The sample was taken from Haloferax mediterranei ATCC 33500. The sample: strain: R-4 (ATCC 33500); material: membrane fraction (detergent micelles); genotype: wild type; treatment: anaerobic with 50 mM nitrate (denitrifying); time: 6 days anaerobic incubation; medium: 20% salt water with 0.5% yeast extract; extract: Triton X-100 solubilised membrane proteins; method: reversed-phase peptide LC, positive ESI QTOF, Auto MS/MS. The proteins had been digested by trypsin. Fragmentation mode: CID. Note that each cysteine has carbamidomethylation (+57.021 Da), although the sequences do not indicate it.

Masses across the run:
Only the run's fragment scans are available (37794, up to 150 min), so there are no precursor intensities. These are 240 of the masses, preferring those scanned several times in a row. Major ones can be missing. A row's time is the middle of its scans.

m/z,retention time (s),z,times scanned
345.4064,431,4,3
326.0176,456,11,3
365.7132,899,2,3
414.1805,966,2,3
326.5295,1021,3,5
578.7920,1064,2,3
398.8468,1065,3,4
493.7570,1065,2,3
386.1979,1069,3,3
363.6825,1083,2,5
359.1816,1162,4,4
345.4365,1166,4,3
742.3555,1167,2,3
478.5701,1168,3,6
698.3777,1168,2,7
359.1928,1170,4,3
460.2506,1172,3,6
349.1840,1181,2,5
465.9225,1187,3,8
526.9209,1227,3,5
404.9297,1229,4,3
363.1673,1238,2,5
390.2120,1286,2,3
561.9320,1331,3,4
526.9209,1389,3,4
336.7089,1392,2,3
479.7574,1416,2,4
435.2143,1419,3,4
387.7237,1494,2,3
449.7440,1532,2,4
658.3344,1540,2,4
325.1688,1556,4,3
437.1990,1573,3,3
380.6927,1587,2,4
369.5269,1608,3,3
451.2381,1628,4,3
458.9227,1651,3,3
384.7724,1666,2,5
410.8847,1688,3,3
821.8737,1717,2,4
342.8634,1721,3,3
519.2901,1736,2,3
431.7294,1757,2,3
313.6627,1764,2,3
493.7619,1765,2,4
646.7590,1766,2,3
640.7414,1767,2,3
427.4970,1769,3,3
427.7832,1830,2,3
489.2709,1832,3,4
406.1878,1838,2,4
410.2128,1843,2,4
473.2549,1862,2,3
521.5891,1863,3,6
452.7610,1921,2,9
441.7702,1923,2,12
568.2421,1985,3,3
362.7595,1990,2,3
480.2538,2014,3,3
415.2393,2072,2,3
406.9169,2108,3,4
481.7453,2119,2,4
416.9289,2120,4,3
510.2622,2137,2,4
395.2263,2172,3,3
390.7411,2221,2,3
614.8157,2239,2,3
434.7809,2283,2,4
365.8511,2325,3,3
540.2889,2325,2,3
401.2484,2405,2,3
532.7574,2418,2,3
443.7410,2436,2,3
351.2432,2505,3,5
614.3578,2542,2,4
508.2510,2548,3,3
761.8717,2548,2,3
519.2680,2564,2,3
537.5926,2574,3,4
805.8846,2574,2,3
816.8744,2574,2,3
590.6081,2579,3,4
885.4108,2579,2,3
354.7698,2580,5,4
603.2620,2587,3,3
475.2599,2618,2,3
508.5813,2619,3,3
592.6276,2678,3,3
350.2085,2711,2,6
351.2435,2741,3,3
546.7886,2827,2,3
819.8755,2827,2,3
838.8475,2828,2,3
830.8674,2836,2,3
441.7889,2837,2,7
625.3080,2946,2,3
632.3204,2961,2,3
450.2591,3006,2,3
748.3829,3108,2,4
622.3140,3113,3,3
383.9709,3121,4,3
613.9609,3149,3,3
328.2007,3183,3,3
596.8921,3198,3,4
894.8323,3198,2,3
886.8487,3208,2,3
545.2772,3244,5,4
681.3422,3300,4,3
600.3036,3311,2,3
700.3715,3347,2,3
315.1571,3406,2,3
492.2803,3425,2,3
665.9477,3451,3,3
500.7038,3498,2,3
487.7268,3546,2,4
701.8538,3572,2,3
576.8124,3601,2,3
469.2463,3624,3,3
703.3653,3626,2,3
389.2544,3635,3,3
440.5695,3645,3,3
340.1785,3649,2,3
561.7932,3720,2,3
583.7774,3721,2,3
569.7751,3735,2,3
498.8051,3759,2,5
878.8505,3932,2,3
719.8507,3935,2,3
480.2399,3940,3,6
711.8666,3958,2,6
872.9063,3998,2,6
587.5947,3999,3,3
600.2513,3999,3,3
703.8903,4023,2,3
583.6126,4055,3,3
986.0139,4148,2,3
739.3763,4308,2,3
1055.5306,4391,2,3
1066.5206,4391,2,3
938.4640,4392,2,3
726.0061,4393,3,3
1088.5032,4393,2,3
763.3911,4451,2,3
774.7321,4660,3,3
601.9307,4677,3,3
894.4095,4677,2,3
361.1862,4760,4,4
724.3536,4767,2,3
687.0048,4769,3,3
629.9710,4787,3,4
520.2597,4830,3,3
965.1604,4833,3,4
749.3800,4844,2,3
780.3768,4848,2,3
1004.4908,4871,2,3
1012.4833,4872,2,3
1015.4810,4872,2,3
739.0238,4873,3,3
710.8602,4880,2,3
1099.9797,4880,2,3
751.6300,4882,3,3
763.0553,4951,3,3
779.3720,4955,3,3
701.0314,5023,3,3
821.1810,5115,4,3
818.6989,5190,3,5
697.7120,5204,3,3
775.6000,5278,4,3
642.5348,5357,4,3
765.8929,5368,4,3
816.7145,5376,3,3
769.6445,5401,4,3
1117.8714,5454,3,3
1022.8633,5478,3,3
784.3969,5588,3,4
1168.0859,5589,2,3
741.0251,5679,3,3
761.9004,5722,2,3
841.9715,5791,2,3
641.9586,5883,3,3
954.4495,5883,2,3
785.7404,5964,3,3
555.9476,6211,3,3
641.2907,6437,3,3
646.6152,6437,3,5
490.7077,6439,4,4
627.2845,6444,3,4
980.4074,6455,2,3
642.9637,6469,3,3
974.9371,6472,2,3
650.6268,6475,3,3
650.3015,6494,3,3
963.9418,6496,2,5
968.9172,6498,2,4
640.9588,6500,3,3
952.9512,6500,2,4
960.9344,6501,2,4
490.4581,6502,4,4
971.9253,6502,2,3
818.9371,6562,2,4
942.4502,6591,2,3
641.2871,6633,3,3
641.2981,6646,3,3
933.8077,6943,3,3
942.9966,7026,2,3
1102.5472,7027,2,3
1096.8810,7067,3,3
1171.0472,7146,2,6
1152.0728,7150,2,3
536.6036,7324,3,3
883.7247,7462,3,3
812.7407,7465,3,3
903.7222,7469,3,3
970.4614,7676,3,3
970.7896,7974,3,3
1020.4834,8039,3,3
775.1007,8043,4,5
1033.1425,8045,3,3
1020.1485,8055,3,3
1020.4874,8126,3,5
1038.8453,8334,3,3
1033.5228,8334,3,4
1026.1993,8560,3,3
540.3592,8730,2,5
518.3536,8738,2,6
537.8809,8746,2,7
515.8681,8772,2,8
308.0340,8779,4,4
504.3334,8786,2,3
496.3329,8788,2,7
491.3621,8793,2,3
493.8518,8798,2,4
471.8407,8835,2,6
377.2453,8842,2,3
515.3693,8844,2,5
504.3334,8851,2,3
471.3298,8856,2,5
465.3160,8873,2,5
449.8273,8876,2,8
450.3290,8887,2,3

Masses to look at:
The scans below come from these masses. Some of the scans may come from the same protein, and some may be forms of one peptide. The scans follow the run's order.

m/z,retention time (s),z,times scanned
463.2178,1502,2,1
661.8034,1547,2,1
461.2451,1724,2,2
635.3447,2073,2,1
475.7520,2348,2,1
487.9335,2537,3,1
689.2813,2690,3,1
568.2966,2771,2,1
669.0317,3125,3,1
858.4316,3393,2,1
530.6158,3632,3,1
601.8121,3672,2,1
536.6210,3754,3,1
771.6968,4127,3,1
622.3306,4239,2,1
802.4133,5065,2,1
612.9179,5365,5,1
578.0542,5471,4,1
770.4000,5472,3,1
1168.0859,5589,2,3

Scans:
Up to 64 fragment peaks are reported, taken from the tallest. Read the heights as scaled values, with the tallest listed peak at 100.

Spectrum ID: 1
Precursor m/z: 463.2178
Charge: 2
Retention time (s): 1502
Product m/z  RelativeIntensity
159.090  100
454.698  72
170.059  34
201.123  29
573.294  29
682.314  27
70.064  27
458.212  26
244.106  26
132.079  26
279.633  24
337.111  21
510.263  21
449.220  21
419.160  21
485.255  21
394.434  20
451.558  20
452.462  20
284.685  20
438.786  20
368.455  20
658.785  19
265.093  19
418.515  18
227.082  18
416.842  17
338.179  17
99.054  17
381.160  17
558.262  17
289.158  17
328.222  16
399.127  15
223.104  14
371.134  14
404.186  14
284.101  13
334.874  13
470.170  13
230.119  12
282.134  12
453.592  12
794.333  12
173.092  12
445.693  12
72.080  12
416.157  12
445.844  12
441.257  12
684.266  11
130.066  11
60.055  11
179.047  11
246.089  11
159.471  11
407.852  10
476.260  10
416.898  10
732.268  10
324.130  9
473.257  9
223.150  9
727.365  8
Candidate: WGGDATYR
Estimated confidence: strong
Lower-ranked matches: nothing close
Source protein: Molybdenum cofactor biosynthesis protein MoaA (moeA2, I3R6Z1)
Matched peaks: y2 (338.179); y4 (510.263); y6 (682.314); b2 (244.106); b4 (416.157); parent-NH3++ (454.698); imm(W) (159.090)

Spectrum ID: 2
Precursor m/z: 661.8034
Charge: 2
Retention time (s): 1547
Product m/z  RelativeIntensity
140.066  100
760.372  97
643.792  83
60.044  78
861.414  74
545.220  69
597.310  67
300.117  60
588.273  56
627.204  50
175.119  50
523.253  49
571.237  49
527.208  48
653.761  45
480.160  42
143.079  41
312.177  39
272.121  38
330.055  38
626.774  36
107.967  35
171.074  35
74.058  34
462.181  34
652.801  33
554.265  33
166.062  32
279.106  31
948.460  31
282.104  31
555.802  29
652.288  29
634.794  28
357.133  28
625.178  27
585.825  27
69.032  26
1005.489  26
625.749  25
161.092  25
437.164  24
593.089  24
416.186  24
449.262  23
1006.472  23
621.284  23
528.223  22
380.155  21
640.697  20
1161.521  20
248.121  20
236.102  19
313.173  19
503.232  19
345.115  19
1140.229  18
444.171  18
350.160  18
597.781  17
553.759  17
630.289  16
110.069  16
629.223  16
Candidate: [+42.0106]-SSTGSTYGDIHR
Estimated confidence: very strong
Lower-ranked matches: nothing close
Source protein: Uncharacterized protein (HFX_0813, I3R2S5)
Matched peaks: y1 (175.119); y2 (312.177); y5 (597.310); y6 (760.372); y7 (861.414); y8 (948.460); y9 (1005.489); y9++ (503.232); y10++ (553.759); b5 (462.181); y4-NH3 (523.253); y11-H2O++ (588.273); b3-H2O (300.117); b5-H2O (444.171); b6-H2O (545.220); parent-H2O++ (652.801); internal TYGD (437.164); imm(S) (60.044); imm(H) (110.069)

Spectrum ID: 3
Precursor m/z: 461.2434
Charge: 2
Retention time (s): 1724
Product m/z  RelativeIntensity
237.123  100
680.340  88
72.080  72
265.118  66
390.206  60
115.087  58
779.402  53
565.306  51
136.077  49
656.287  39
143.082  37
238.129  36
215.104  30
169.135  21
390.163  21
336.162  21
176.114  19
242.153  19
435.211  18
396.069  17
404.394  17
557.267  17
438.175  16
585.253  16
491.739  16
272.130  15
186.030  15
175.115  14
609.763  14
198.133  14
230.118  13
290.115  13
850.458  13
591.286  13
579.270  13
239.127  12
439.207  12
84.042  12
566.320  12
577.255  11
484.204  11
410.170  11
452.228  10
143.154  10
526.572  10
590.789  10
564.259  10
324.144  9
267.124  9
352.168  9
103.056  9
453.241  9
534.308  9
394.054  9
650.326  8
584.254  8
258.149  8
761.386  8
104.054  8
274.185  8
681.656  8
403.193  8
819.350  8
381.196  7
Candidate: AAVDGYAVR
Estimated confidence: very strong
Lower-ranked matches: nothing close
Source protein: Molybdenum cofactor biosynthesis protein MoaA (moeA2, I3R6Z1)
Matched peaks: y2 (274.185); y5 (565.306); y6 (680.340); y7 (779.402); y7++ (390.206); y8 (850.458); b2 (143.082); b3 (242.153); b6 (577.255); y7-H2O (761.386); y7-H2O++ (381.196); a2 (115.087); imm(V) (72.080); imm(Y) (136.077)

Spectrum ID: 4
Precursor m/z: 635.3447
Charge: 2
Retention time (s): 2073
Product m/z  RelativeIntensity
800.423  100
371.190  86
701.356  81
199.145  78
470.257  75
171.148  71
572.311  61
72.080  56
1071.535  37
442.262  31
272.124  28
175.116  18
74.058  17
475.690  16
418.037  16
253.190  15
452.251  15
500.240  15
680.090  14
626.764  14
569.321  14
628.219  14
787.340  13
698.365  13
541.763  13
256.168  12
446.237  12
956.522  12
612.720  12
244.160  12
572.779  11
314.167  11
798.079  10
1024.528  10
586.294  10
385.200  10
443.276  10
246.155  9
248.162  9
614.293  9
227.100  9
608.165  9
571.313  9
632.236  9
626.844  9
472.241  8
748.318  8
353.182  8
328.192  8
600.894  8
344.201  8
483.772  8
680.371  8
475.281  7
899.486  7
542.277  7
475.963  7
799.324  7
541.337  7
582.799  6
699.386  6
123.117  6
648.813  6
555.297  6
Candidate: VVDGVVEPGTAAR
Estimated confidence: very strong
Lower-ranked matches: nothing close
Source protein: Molybdenum cofactor biosynthesis protein MoaA (moeA2, I3R6Z1)
Matched peaks: y1 (175.116); y2 (246.155); y6 (572.311); y7 (701.356); y8 (800.423); y9 (899.486); y10 (956.522); y11 (1071.535); b2 (199.145); b3 (314.167); b4 (371.190); b5 (470.257); b6 (569.321); b7 (698.365); b11 (1024.528); b4-H2O (353.182); b5-H2O (452.251); a2 (171.148); a5 (442.262); internal EP (227.100); internal VDG (272.124); imm(V) (72.080); imm(T) (74.058)

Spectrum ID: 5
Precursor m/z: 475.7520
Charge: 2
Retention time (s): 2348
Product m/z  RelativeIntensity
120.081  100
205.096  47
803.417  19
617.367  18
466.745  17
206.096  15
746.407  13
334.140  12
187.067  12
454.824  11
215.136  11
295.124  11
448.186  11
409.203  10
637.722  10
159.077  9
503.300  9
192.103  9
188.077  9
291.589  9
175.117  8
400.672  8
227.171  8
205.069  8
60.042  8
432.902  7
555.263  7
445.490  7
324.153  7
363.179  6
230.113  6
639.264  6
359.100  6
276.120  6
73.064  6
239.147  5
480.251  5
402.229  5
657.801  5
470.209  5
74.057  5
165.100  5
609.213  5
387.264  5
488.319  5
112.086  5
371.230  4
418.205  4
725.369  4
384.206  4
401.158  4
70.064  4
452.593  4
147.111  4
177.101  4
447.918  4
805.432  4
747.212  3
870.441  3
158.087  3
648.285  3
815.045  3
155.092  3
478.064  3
Candidate: FGEETIVR
Estimated confidence: very strong
Lower-ranked matches: nothing close
Source protein: Glutamyl-tRNA(Gln) amidotransferase subunit A (gatA, I3R3F9)
Matched peaks: y1 (175.117); y3 (387.264); y4 (488.319); y5 (617.367); y6 (746.407); y7 (803.417); b2 (205.096); b3 (334.140); a2 (177.101); parent-H2O++ (466.745); internal TI (215.136); imm(R-NH3) (112.086); imm(F) (120.081)

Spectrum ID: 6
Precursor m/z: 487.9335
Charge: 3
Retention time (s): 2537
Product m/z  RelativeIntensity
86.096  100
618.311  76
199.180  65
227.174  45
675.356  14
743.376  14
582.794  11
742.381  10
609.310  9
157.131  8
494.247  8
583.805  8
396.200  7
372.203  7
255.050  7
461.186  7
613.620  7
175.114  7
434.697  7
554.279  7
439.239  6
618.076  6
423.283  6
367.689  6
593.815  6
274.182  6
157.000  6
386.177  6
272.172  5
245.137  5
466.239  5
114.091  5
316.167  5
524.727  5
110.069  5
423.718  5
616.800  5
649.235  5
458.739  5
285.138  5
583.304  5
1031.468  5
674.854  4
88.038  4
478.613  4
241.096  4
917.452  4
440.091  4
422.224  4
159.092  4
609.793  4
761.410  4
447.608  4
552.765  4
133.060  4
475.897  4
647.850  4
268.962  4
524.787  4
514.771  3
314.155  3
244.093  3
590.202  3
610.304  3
Candidate: LIAGLDHPNEGAVR
Estimated confidence: strong
Lower-ranked matches: nothing close
Source protein: Molybdate/tungstate import ATP-binding protein WtpC (sfuC, I3R5J1)
Matched peaks: y2 (274.182); y7 (742.381); y10++ (554.279); y11++ (582.794); y12++ (618.311); y13++ (674.854); b2 (227.174); y12-H2O++ (609.310); y12-NH3++ (609.793); a2 (199.180); internal NE (244.093); imm(L/I) (86.096); imm(D) (88.038); imm(H) (110.069)

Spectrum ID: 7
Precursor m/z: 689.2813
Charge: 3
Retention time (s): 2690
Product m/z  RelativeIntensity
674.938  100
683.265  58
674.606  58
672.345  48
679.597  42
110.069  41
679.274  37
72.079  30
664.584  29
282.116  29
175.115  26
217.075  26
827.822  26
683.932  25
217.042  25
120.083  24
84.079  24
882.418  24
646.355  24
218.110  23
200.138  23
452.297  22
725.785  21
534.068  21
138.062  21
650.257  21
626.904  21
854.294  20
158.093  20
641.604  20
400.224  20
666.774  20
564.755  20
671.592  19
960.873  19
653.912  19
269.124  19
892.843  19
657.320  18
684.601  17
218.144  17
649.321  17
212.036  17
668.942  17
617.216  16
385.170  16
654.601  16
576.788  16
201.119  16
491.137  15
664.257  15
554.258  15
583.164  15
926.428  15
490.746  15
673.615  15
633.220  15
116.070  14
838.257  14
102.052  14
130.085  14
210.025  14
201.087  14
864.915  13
Candidate: unknown

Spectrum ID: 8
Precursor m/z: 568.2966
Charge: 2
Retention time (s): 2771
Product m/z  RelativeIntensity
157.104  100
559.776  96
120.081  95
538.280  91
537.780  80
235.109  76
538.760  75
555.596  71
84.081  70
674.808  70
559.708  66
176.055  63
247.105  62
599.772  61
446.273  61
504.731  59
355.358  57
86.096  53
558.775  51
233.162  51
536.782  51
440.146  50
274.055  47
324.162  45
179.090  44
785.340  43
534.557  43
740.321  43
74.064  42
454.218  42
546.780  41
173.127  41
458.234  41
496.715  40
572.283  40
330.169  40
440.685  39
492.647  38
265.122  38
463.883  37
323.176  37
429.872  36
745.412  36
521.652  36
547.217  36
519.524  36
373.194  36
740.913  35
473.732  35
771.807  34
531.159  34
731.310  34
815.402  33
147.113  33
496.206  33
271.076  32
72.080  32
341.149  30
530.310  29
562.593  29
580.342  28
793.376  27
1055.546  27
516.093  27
Candidate: none found

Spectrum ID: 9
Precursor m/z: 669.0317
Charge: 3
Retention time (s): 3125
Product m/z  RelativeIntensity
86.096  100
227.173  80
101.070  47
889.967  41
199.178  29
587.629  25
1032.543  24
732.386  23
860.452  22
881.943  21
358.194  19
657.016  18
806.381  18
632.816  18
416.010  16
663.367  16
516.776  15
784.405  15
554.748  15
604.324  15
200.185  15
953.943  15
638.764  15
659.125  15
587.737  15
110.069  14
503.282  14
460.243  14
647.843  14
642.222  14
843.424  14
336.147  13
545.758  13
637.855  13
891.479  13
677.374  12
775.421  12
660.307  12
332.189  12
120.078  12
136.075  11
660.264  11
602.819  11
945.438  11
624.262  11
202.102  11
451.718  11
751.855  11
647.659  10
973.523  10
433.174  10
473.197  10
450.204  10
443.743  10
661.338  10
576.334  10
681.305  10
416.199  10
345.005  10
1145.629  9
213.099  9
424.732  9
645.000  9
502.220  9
Candidate: ILPNHTVEQIQQTENLK
Estimated confidence: strong
Lower-ranked matches: nothing close
Source protein: ABC transporter substrate-binding protein (oppA, I3R628)
Matched peaks: y4 (503.282); y5 (604.324); y6 (732.386); y7 (860.452); y8 (973.523); y13++ (784.405); b2 (227.173); b9 (1032.543); b9++ (516.776); b10 (1145.629); y7-NH3 (843.424); b8-H2O++ (443.743); a2 (199.178); internal QTEN (473.197); imm(L/I) (86.096); imm(Q) (101.070); imm(H) (110.069)

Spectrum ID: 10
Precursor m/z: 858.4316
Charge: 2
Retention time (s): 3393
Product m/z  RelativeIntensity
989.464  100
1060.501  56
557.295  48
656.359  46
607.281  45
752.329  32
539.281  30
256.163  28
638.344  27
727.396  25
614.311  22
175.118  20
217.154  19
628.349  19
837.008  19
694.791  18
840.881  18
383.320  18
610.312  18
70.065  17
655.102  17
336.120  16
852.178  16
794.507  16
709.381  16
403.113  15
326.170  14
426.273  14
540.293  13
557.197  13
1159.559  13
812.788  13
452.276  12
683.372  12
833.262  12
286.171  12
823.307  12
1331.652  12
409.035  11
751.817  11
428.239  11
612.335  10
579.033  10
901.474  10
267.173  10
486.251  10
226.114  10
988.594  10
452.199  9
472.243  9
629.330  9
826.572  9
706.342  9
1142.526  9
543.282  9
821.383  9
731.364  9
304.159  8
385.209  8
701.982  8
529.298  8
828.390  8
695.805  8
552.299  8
Candidate: ALAETAVAPADVPGYDR
Estimated confidence: very strong
Lower-ranked matches: nothing close
Source protein: Molybdenum cofactor biosynthesis protein MoaA (moeA2, I3R6Z1)
Matched peaks: y1 (175.118); y5 (607.281); y6 (706.342); y7 (821.383); y9 (989.464); y10 (1060.501); y11 (1159.559); y13 (1331.652); b3 (256.163); b4 (385.209); b5 (486.251); b6 (557.295); b7 (656.359); b8 (727.396); y11-NH3 (1142.526); b6-H2O (539.281); b7-H2O (638.344); b8-H2O (709.381); a6 (529.298); internal GYD (336.120); imm(P) (70.065)

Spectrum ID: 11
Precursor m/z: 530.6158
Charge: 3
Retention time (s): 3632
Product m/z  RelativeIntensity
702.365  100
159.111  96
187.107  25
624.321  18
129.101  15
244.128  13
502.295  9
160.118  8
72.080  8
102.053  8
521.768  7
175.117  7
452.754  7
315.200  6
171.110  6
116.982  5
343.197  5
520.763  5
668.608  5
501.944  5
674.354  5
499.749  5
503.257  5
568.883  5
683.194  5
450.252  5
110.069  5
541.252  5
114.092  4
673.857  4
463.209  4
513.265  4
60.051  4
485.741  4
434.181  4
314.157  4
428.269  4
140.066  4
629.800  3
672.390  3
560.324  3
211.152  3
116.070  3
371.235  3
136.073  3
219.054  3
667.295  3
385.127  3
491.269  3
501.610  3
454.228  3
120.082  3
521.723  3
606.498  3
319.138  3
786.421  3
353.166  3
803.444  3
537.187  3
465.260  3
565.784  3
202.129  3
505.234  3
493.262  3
Candidate: SVGVEDVTVFERPR
Estimated confidence: very strong
Lower-ranked matches: nothing close
Source protein: Molybdenum cofactor biosynthesis protein MoaA (moeA2, I3R6Z1)
Matched peaks: y1 (175.117); y3 (428.269); y6 (803.444); y7++ (452.754); y8++ (502.295); y10++ (624.321); y11++ (673.857); y12++ (702.365); b2 (187.107); b3 (244.128); b4 (343.197); y6-NH3 (786.421); b5-H2O (454.228); a2 (159.111); a4 (315.200); imm(V) (72.080); imm(E) (102.053); imm(F) (120.082); y11++ isotope (674.354)

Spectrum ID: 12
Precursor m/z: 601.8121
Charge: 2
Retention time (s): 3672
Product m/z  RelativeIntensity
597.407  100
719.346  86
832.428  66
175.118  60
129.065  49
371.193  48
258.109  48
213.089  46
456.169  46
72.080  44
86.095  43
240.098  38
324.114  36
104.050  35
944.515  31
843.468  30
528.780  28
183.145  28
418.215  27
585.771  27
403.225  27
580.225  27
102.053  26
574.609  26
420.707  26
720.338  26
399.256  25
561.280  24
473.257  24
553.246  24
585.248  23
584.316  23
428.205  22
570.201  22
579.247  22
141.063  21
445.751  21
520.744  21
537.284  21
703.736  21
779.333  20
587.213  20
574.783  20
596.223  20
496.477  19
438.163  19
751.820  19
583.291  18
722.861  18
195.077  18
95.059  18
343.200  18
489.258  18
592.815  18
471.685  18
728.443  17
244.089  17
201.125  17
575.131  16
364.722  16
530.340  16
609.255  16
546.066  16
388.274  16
Candidate: AGELLTEAGWR
Estimated confidence: very strong
Lower-ranked matches: nothing close
Source protein: ABC transporter substrate-binding protein (oppA, I3R628)
Matched peaks: y1 (175.118); y3 (418.215); y4 (489.258); y6 (719.346); y7 (832.428); y8++ (473.257); b2 (129.065); b3 (258.109); b4 (371.193); y9-H2O++ (528.780); b3-H2O (240.098); parent-H2O++ (592.815); imm(L/I) (86.095)
Another precursor seems to contribute: EQTDMPLLVR/2 at m/z 601.32, with y5 (597.407); y6 (728.443); y7 (843.468); y8 (944.515)

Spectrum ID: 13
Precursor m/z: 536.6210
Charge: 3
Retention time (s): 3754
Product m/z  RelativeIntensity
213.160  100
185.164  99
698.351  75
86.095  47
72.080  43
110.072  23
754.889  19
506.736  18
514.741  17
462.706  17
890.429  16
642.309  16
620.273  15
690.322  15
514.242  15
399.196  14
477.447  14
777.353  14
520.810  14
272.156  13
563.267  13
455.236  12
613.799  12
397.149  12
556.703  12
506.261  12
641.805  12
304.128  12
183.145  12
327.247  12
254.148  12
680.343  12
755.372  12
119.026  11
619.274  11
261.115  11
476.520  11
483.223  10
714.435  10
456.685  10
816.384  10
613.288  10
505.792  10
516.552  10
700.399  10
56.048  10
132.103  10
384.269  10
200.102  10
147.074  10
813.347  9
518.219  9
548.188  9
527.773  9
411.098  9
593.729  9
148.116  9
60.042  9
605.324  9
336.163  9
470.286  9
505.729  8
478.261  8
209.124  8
Candidate: VLLGTYALSAGYHDK
Estimated confidence: very strong
Lower-ranked matches: nothing close
Source protein: Glutamyl-tRNA(Gln) amidotransferase subunit A (gatA, I3R3F9)
Matched peaks: y3 (399.196); y3++ (200.102); y5 (619.274); y6 (690.322); y7 (777.353); y8 (890.429); y11++ (613.288); y12++ (641.805); y13++ (698.351); y14++ (754.889); b2 (213.160); b7-H2O (700.399); a2 (185.164); imm(V) (72.080); imm(L/I) (86.095); imm(H) (110.072); y12++ isotope (642.309)

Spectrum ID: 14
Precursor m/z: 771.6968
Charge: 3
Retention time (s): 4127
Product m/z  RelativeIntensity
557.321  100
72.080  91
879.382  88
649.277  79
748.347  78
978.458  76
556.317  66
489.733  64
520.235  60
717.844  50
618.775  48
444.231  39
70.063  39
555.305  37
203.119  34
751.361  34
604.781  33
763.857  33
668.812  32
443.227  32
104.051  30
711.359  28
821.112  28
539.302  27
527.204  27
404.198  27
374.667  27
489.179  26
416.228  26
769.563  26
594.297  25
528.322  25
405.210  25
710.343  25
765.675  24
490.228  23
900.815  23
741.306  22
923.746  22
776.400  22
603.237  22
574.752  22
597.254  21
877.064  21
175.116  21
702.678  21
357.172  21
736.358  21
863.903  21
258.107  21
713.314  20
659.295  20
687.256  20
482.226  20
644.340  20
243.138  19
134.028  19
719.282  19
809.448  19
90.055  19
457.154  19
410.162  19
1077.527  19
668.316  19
Candidate: VHTGSDLPDGADAVVMVEDTER
Estimated confidence: very strong
Lower-ranked matches: nothing close
Source protein: Molybdenum cofactor biosynthesis protein MoaA (moeA2, I3R6Z1)
Matched peaks: y1 (175.116); y3 (405.210); y4 (520.235); y5 (649.277); y6 (748.347); y7 (879.382); y8 (978.458); y8++ (489.733); y9 (1077.527); b6 (597.254); b7 (710.343); b8++ (404.198); b10++ (490.228); b13++ (618.775); b14++ (668.316); b15++ (717.844); b14-H2O++ (659.295); internal ADA (258.107); imm(P) (70.063); imm(V) (72.080); imm(M) (104.051)

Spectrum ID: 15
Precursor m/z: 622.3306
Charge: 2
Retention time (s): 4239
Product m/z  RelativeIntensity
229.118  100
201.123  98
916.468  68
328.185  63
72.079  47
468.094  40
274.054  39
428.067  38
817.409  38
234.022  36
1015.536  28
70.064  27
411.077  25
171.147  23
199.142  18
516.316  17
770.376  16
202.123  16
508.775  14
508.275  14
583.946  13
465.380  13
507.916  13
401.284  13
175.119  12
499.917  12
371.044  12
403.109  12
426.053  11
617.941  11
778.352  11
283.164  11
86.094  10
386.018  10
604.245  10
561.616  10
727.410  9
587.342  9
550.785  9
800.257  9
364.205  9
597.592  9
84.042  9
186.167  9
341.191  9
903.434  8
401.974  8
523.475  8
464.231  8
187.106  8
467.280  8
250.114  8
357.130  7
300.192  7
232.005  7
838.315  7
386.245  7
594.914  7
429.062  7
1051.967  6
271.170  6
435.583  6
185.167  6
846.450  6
Candidate: DIVVDDADLLR
Estimated confidence: very strong
Lower-ranked matches: nothing close
Source protein: Molybdenum cofactor biosynthesis protein MoaA (moeA2, I3R6Z1)
Matched peaks: y1 (175.119); y3 (401.284); y4 (516.316); y5 (587.342); y7 (817.409); y8 (916.468); y9 (1015.536); y9++ (508.275); b2 (229.118); b3 (328.185); a2 (201.123); a3 (300.192); internal VV-CO (171.147); internal VV (199.142); imm(V) (72.079); imm(L/I) (86.094); y9++ isotope (508.775)

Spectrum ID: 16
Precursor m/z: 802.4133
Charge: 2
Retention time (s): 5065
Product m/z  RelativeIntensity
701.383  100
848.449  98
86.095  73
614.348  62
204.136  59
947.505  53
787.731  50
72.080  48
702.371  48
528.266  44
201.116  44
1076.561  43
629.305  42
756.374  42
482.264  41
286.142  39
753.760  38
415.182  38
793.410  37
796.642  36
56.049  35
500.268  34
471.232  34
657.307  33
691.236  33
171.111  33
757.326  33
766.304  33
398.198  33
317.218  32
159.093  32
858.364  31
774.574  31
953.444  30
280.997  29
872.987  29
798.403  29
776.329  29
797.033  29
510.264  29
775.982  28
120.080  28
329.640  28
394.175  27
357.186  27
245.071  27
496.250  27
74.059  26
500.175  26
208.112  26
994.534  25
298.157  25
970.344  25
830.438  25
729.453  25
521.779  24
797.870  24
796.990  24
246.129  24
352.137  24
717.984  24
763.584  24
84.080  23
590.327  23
Candidate: LGDELEVFSPLAEGK
Estimated confidence: very strong
Lower-ranked matches: nothing close
Source protein: Molybdenum cofactor biosynthesis protein MoaA (moeA2, I3R6Z1)
Matched peaks: y2 (204.136); y6 (614.348); y7 (701.383); y8 (848.449); y9 (947.505); y10 (1076.561); b2 (171.111); b3 (286.142); b4 (415.182); b5 (528.266); b6 (657.307); b7 (756.374); y5-NH3 (500.268); y8-H2O (830.438); b5-H2O (510.264); parent-H2O++ (793.410); imm(V) (72.080); imm(K-NH3) (84.080); imm(L/I) (86.095); imm(F) (120.080)

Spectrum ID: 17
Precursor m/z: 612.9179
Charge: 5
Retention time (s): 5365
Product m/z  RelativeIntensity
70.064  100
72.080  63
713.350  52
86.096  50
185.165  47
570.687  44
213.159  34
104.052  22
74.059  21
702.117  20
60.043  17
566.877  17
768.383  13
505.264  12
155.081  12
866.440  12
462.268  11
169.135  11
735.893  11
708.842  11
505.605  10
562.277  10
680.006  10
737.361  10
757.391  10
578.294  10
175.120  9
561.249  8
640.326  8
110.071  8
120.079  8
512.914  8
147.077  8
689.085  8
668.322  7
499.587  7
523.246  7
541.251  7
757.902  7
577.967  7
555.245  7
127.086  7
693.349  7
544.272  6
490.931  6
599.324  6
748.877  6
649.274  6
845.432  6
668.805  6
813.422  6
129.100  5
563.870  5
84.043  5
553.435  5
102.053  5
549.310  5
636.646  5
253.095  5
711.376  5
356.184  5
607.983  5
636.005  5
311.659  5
Candidate: unassigned

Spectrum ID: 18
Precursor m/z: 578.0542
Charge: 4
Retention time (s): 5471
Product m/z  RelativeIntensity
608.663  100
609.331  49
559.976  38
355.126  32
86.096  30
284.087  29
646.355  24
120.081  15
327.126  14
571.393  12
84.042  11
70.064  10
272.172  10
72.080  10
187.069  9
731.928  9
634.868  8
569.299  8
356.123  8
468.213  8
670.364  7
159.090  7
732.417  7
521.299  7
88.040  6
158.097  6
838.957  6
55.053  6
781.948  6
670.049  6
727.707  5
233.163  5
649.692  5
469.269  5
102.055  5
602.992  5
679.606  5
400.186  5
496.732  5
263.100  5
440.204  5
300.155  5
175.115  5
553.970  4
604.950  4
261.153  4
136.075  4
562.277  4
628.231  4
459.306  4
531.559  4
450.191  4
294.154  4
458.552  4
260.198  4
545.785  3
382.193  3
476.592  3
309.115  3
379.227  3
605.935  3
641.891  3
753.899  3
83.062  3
Candidate: EGDALFDVGHELRPSDLGLLR
Estimated confidence: strong
Lower-ranked matches: nothing close
Source protein: Molybdenum cofactor biosynthesis protein MoaA (moeA2, I3R6Z1)
Matched peaks: y5 (571.393); y11++ (634.868); y12+++ (469.269); y14+++ (521.299); y15++ (838.957); y16+++ (608.663); y17+++ (646.355); b2 (187.069); b3-H2O (284.087); b4-H2O (355.126); b5-H2O (468.213); a1 (102.055); internal VGH (294.154); internal DAL (300.155); imm(P) (70.064); imm(V) (72.080); imm(L/I) (86.096); imm(D) (88.040); imm(F) (120.081)

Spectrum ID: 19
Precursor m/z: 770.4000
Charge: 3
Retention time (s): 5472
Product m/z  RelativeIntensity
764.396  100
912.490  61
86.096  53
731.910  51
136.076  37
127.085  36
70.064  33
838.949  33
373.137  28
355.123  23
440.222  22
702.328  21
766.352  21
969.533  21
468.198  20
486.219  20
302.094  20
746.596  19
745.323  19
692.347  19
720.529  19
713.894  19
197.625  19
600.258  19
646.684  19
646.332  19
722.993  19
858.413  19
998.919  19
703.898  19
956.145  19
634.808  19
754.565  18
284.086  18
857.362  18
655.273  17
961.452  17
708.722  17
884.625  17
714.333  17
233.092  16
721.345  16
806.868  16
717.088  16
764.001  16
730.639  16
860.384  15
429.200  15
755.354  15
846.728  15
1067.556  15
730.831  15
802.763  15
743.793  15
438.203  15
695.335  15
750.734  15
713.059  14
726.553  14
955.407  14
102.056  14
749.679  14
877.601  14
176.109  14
Candidate: EGDALFDVGHELRPSDLGLLR
Estimated confidence: strong
Lower-ranked matches: nothing close
Source protein: Molybdenum cofactor biosynthesis protein MoaA (moeA2, I3R6Z1)
Matched peaks: y13++ (731.910); y15++ (838.949); y16++ (912.490); b3 (302.094); b4 (373.137); b5 (486.219); b3-H2O (284.086); b4-H2O (355.123); a1 (102.056); parent-H2O+++ (764.396); imm(P) (70.064); imm(L/I) (86.096)

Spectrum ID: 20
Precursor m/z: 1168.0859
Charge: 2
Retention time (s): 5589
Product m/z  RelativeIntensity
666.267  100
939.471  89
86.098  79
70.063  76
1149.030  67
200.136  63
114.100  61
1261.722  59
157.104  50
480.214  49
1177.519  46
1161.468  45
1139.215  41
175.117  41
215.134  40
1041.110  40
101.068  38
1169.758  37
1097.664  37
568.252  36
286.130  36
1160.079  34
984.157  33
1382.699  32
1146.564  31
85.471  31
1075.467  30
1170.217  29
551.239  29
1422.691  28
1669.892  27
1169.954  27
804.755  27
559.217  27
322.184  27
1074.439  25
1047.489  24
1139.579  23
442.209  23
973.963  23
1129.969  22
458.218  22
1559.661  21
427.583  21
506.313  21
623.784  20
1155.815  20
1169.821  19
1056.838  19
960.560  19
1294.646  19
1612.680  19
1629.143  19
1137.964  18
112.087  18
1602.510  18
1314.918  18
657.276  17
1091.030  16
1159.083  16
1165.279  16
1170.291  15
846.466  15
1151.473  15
Candidate: not identified

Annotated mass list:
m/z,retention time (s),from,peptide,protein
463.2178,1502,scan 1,WGGDATYR,moeA2
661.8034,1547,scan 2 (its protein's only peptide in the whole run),[+42.0106]-SSTGSTYGDIHR,Uncharacterized protein (I3R2S5) (rests on one peptide)
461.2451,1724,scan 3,AAVDGYAVR,moeA2
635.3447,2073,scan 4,VVDGVVEPGTAAR,moeA2
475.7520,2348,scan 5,FGEETIVR,gatA
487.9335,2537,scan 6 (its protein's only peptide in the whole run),LIAGLDHPNEGAVR,sfuC (rests on one peptide)
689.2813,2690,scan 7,unassigned,-
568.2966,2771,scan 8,unassigned,-
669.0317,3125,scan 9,ILPNHTVEQIQQTENLK,oppA
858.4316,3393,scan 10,ALAETAVAPADVPGYDR,moeA2
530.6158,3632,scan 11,SVGVEDVTVFERPR,moeA2
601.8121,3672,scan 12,AGELLTEAGWR,oppA
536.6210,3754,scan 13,VLLGTYALSAGYHDK,gatA
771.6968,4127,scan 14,VHTGSDLPDGADAVVMVEDTER,moeA2
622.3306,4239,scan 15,DIVVDDADLLR,moeA2
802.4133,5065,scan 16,LGDELEVFSPLAEGK,moeA2
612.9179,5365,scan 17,unassigned,-
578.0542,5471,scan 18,EGDALFDVGHELRPSDLGLLR,moeA2
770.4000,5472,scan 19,EGDALFDVGHELRPSDLGLLR,moeA2
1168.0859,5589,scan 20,unassigned,-

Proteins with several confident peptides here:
- Scans 1, 3, 4, 10, 11, 14, 15, 16, 18 and 19: 9 peptides of Molybdenum cofactor biosynthesis protein MoaA (moeA2, I3R6Z1). These scans cover residues 46-71, 88-137, 148-182 and 217-235 of its 406 residues.
- Scans 5 and 13: 2 peptides of Glutamyl-tRNA(Gln) amidotransferase subunit A (gatA, I3R3F9). These scans cover residues 308-322 and 409-416 of its 423 residues.
- Scans 9 and 12: 2 peptides of ABC transporter substrate-binding protein (oppA, I3R628). These scans cover residues 205-221 and 298-308 of its 477 residues.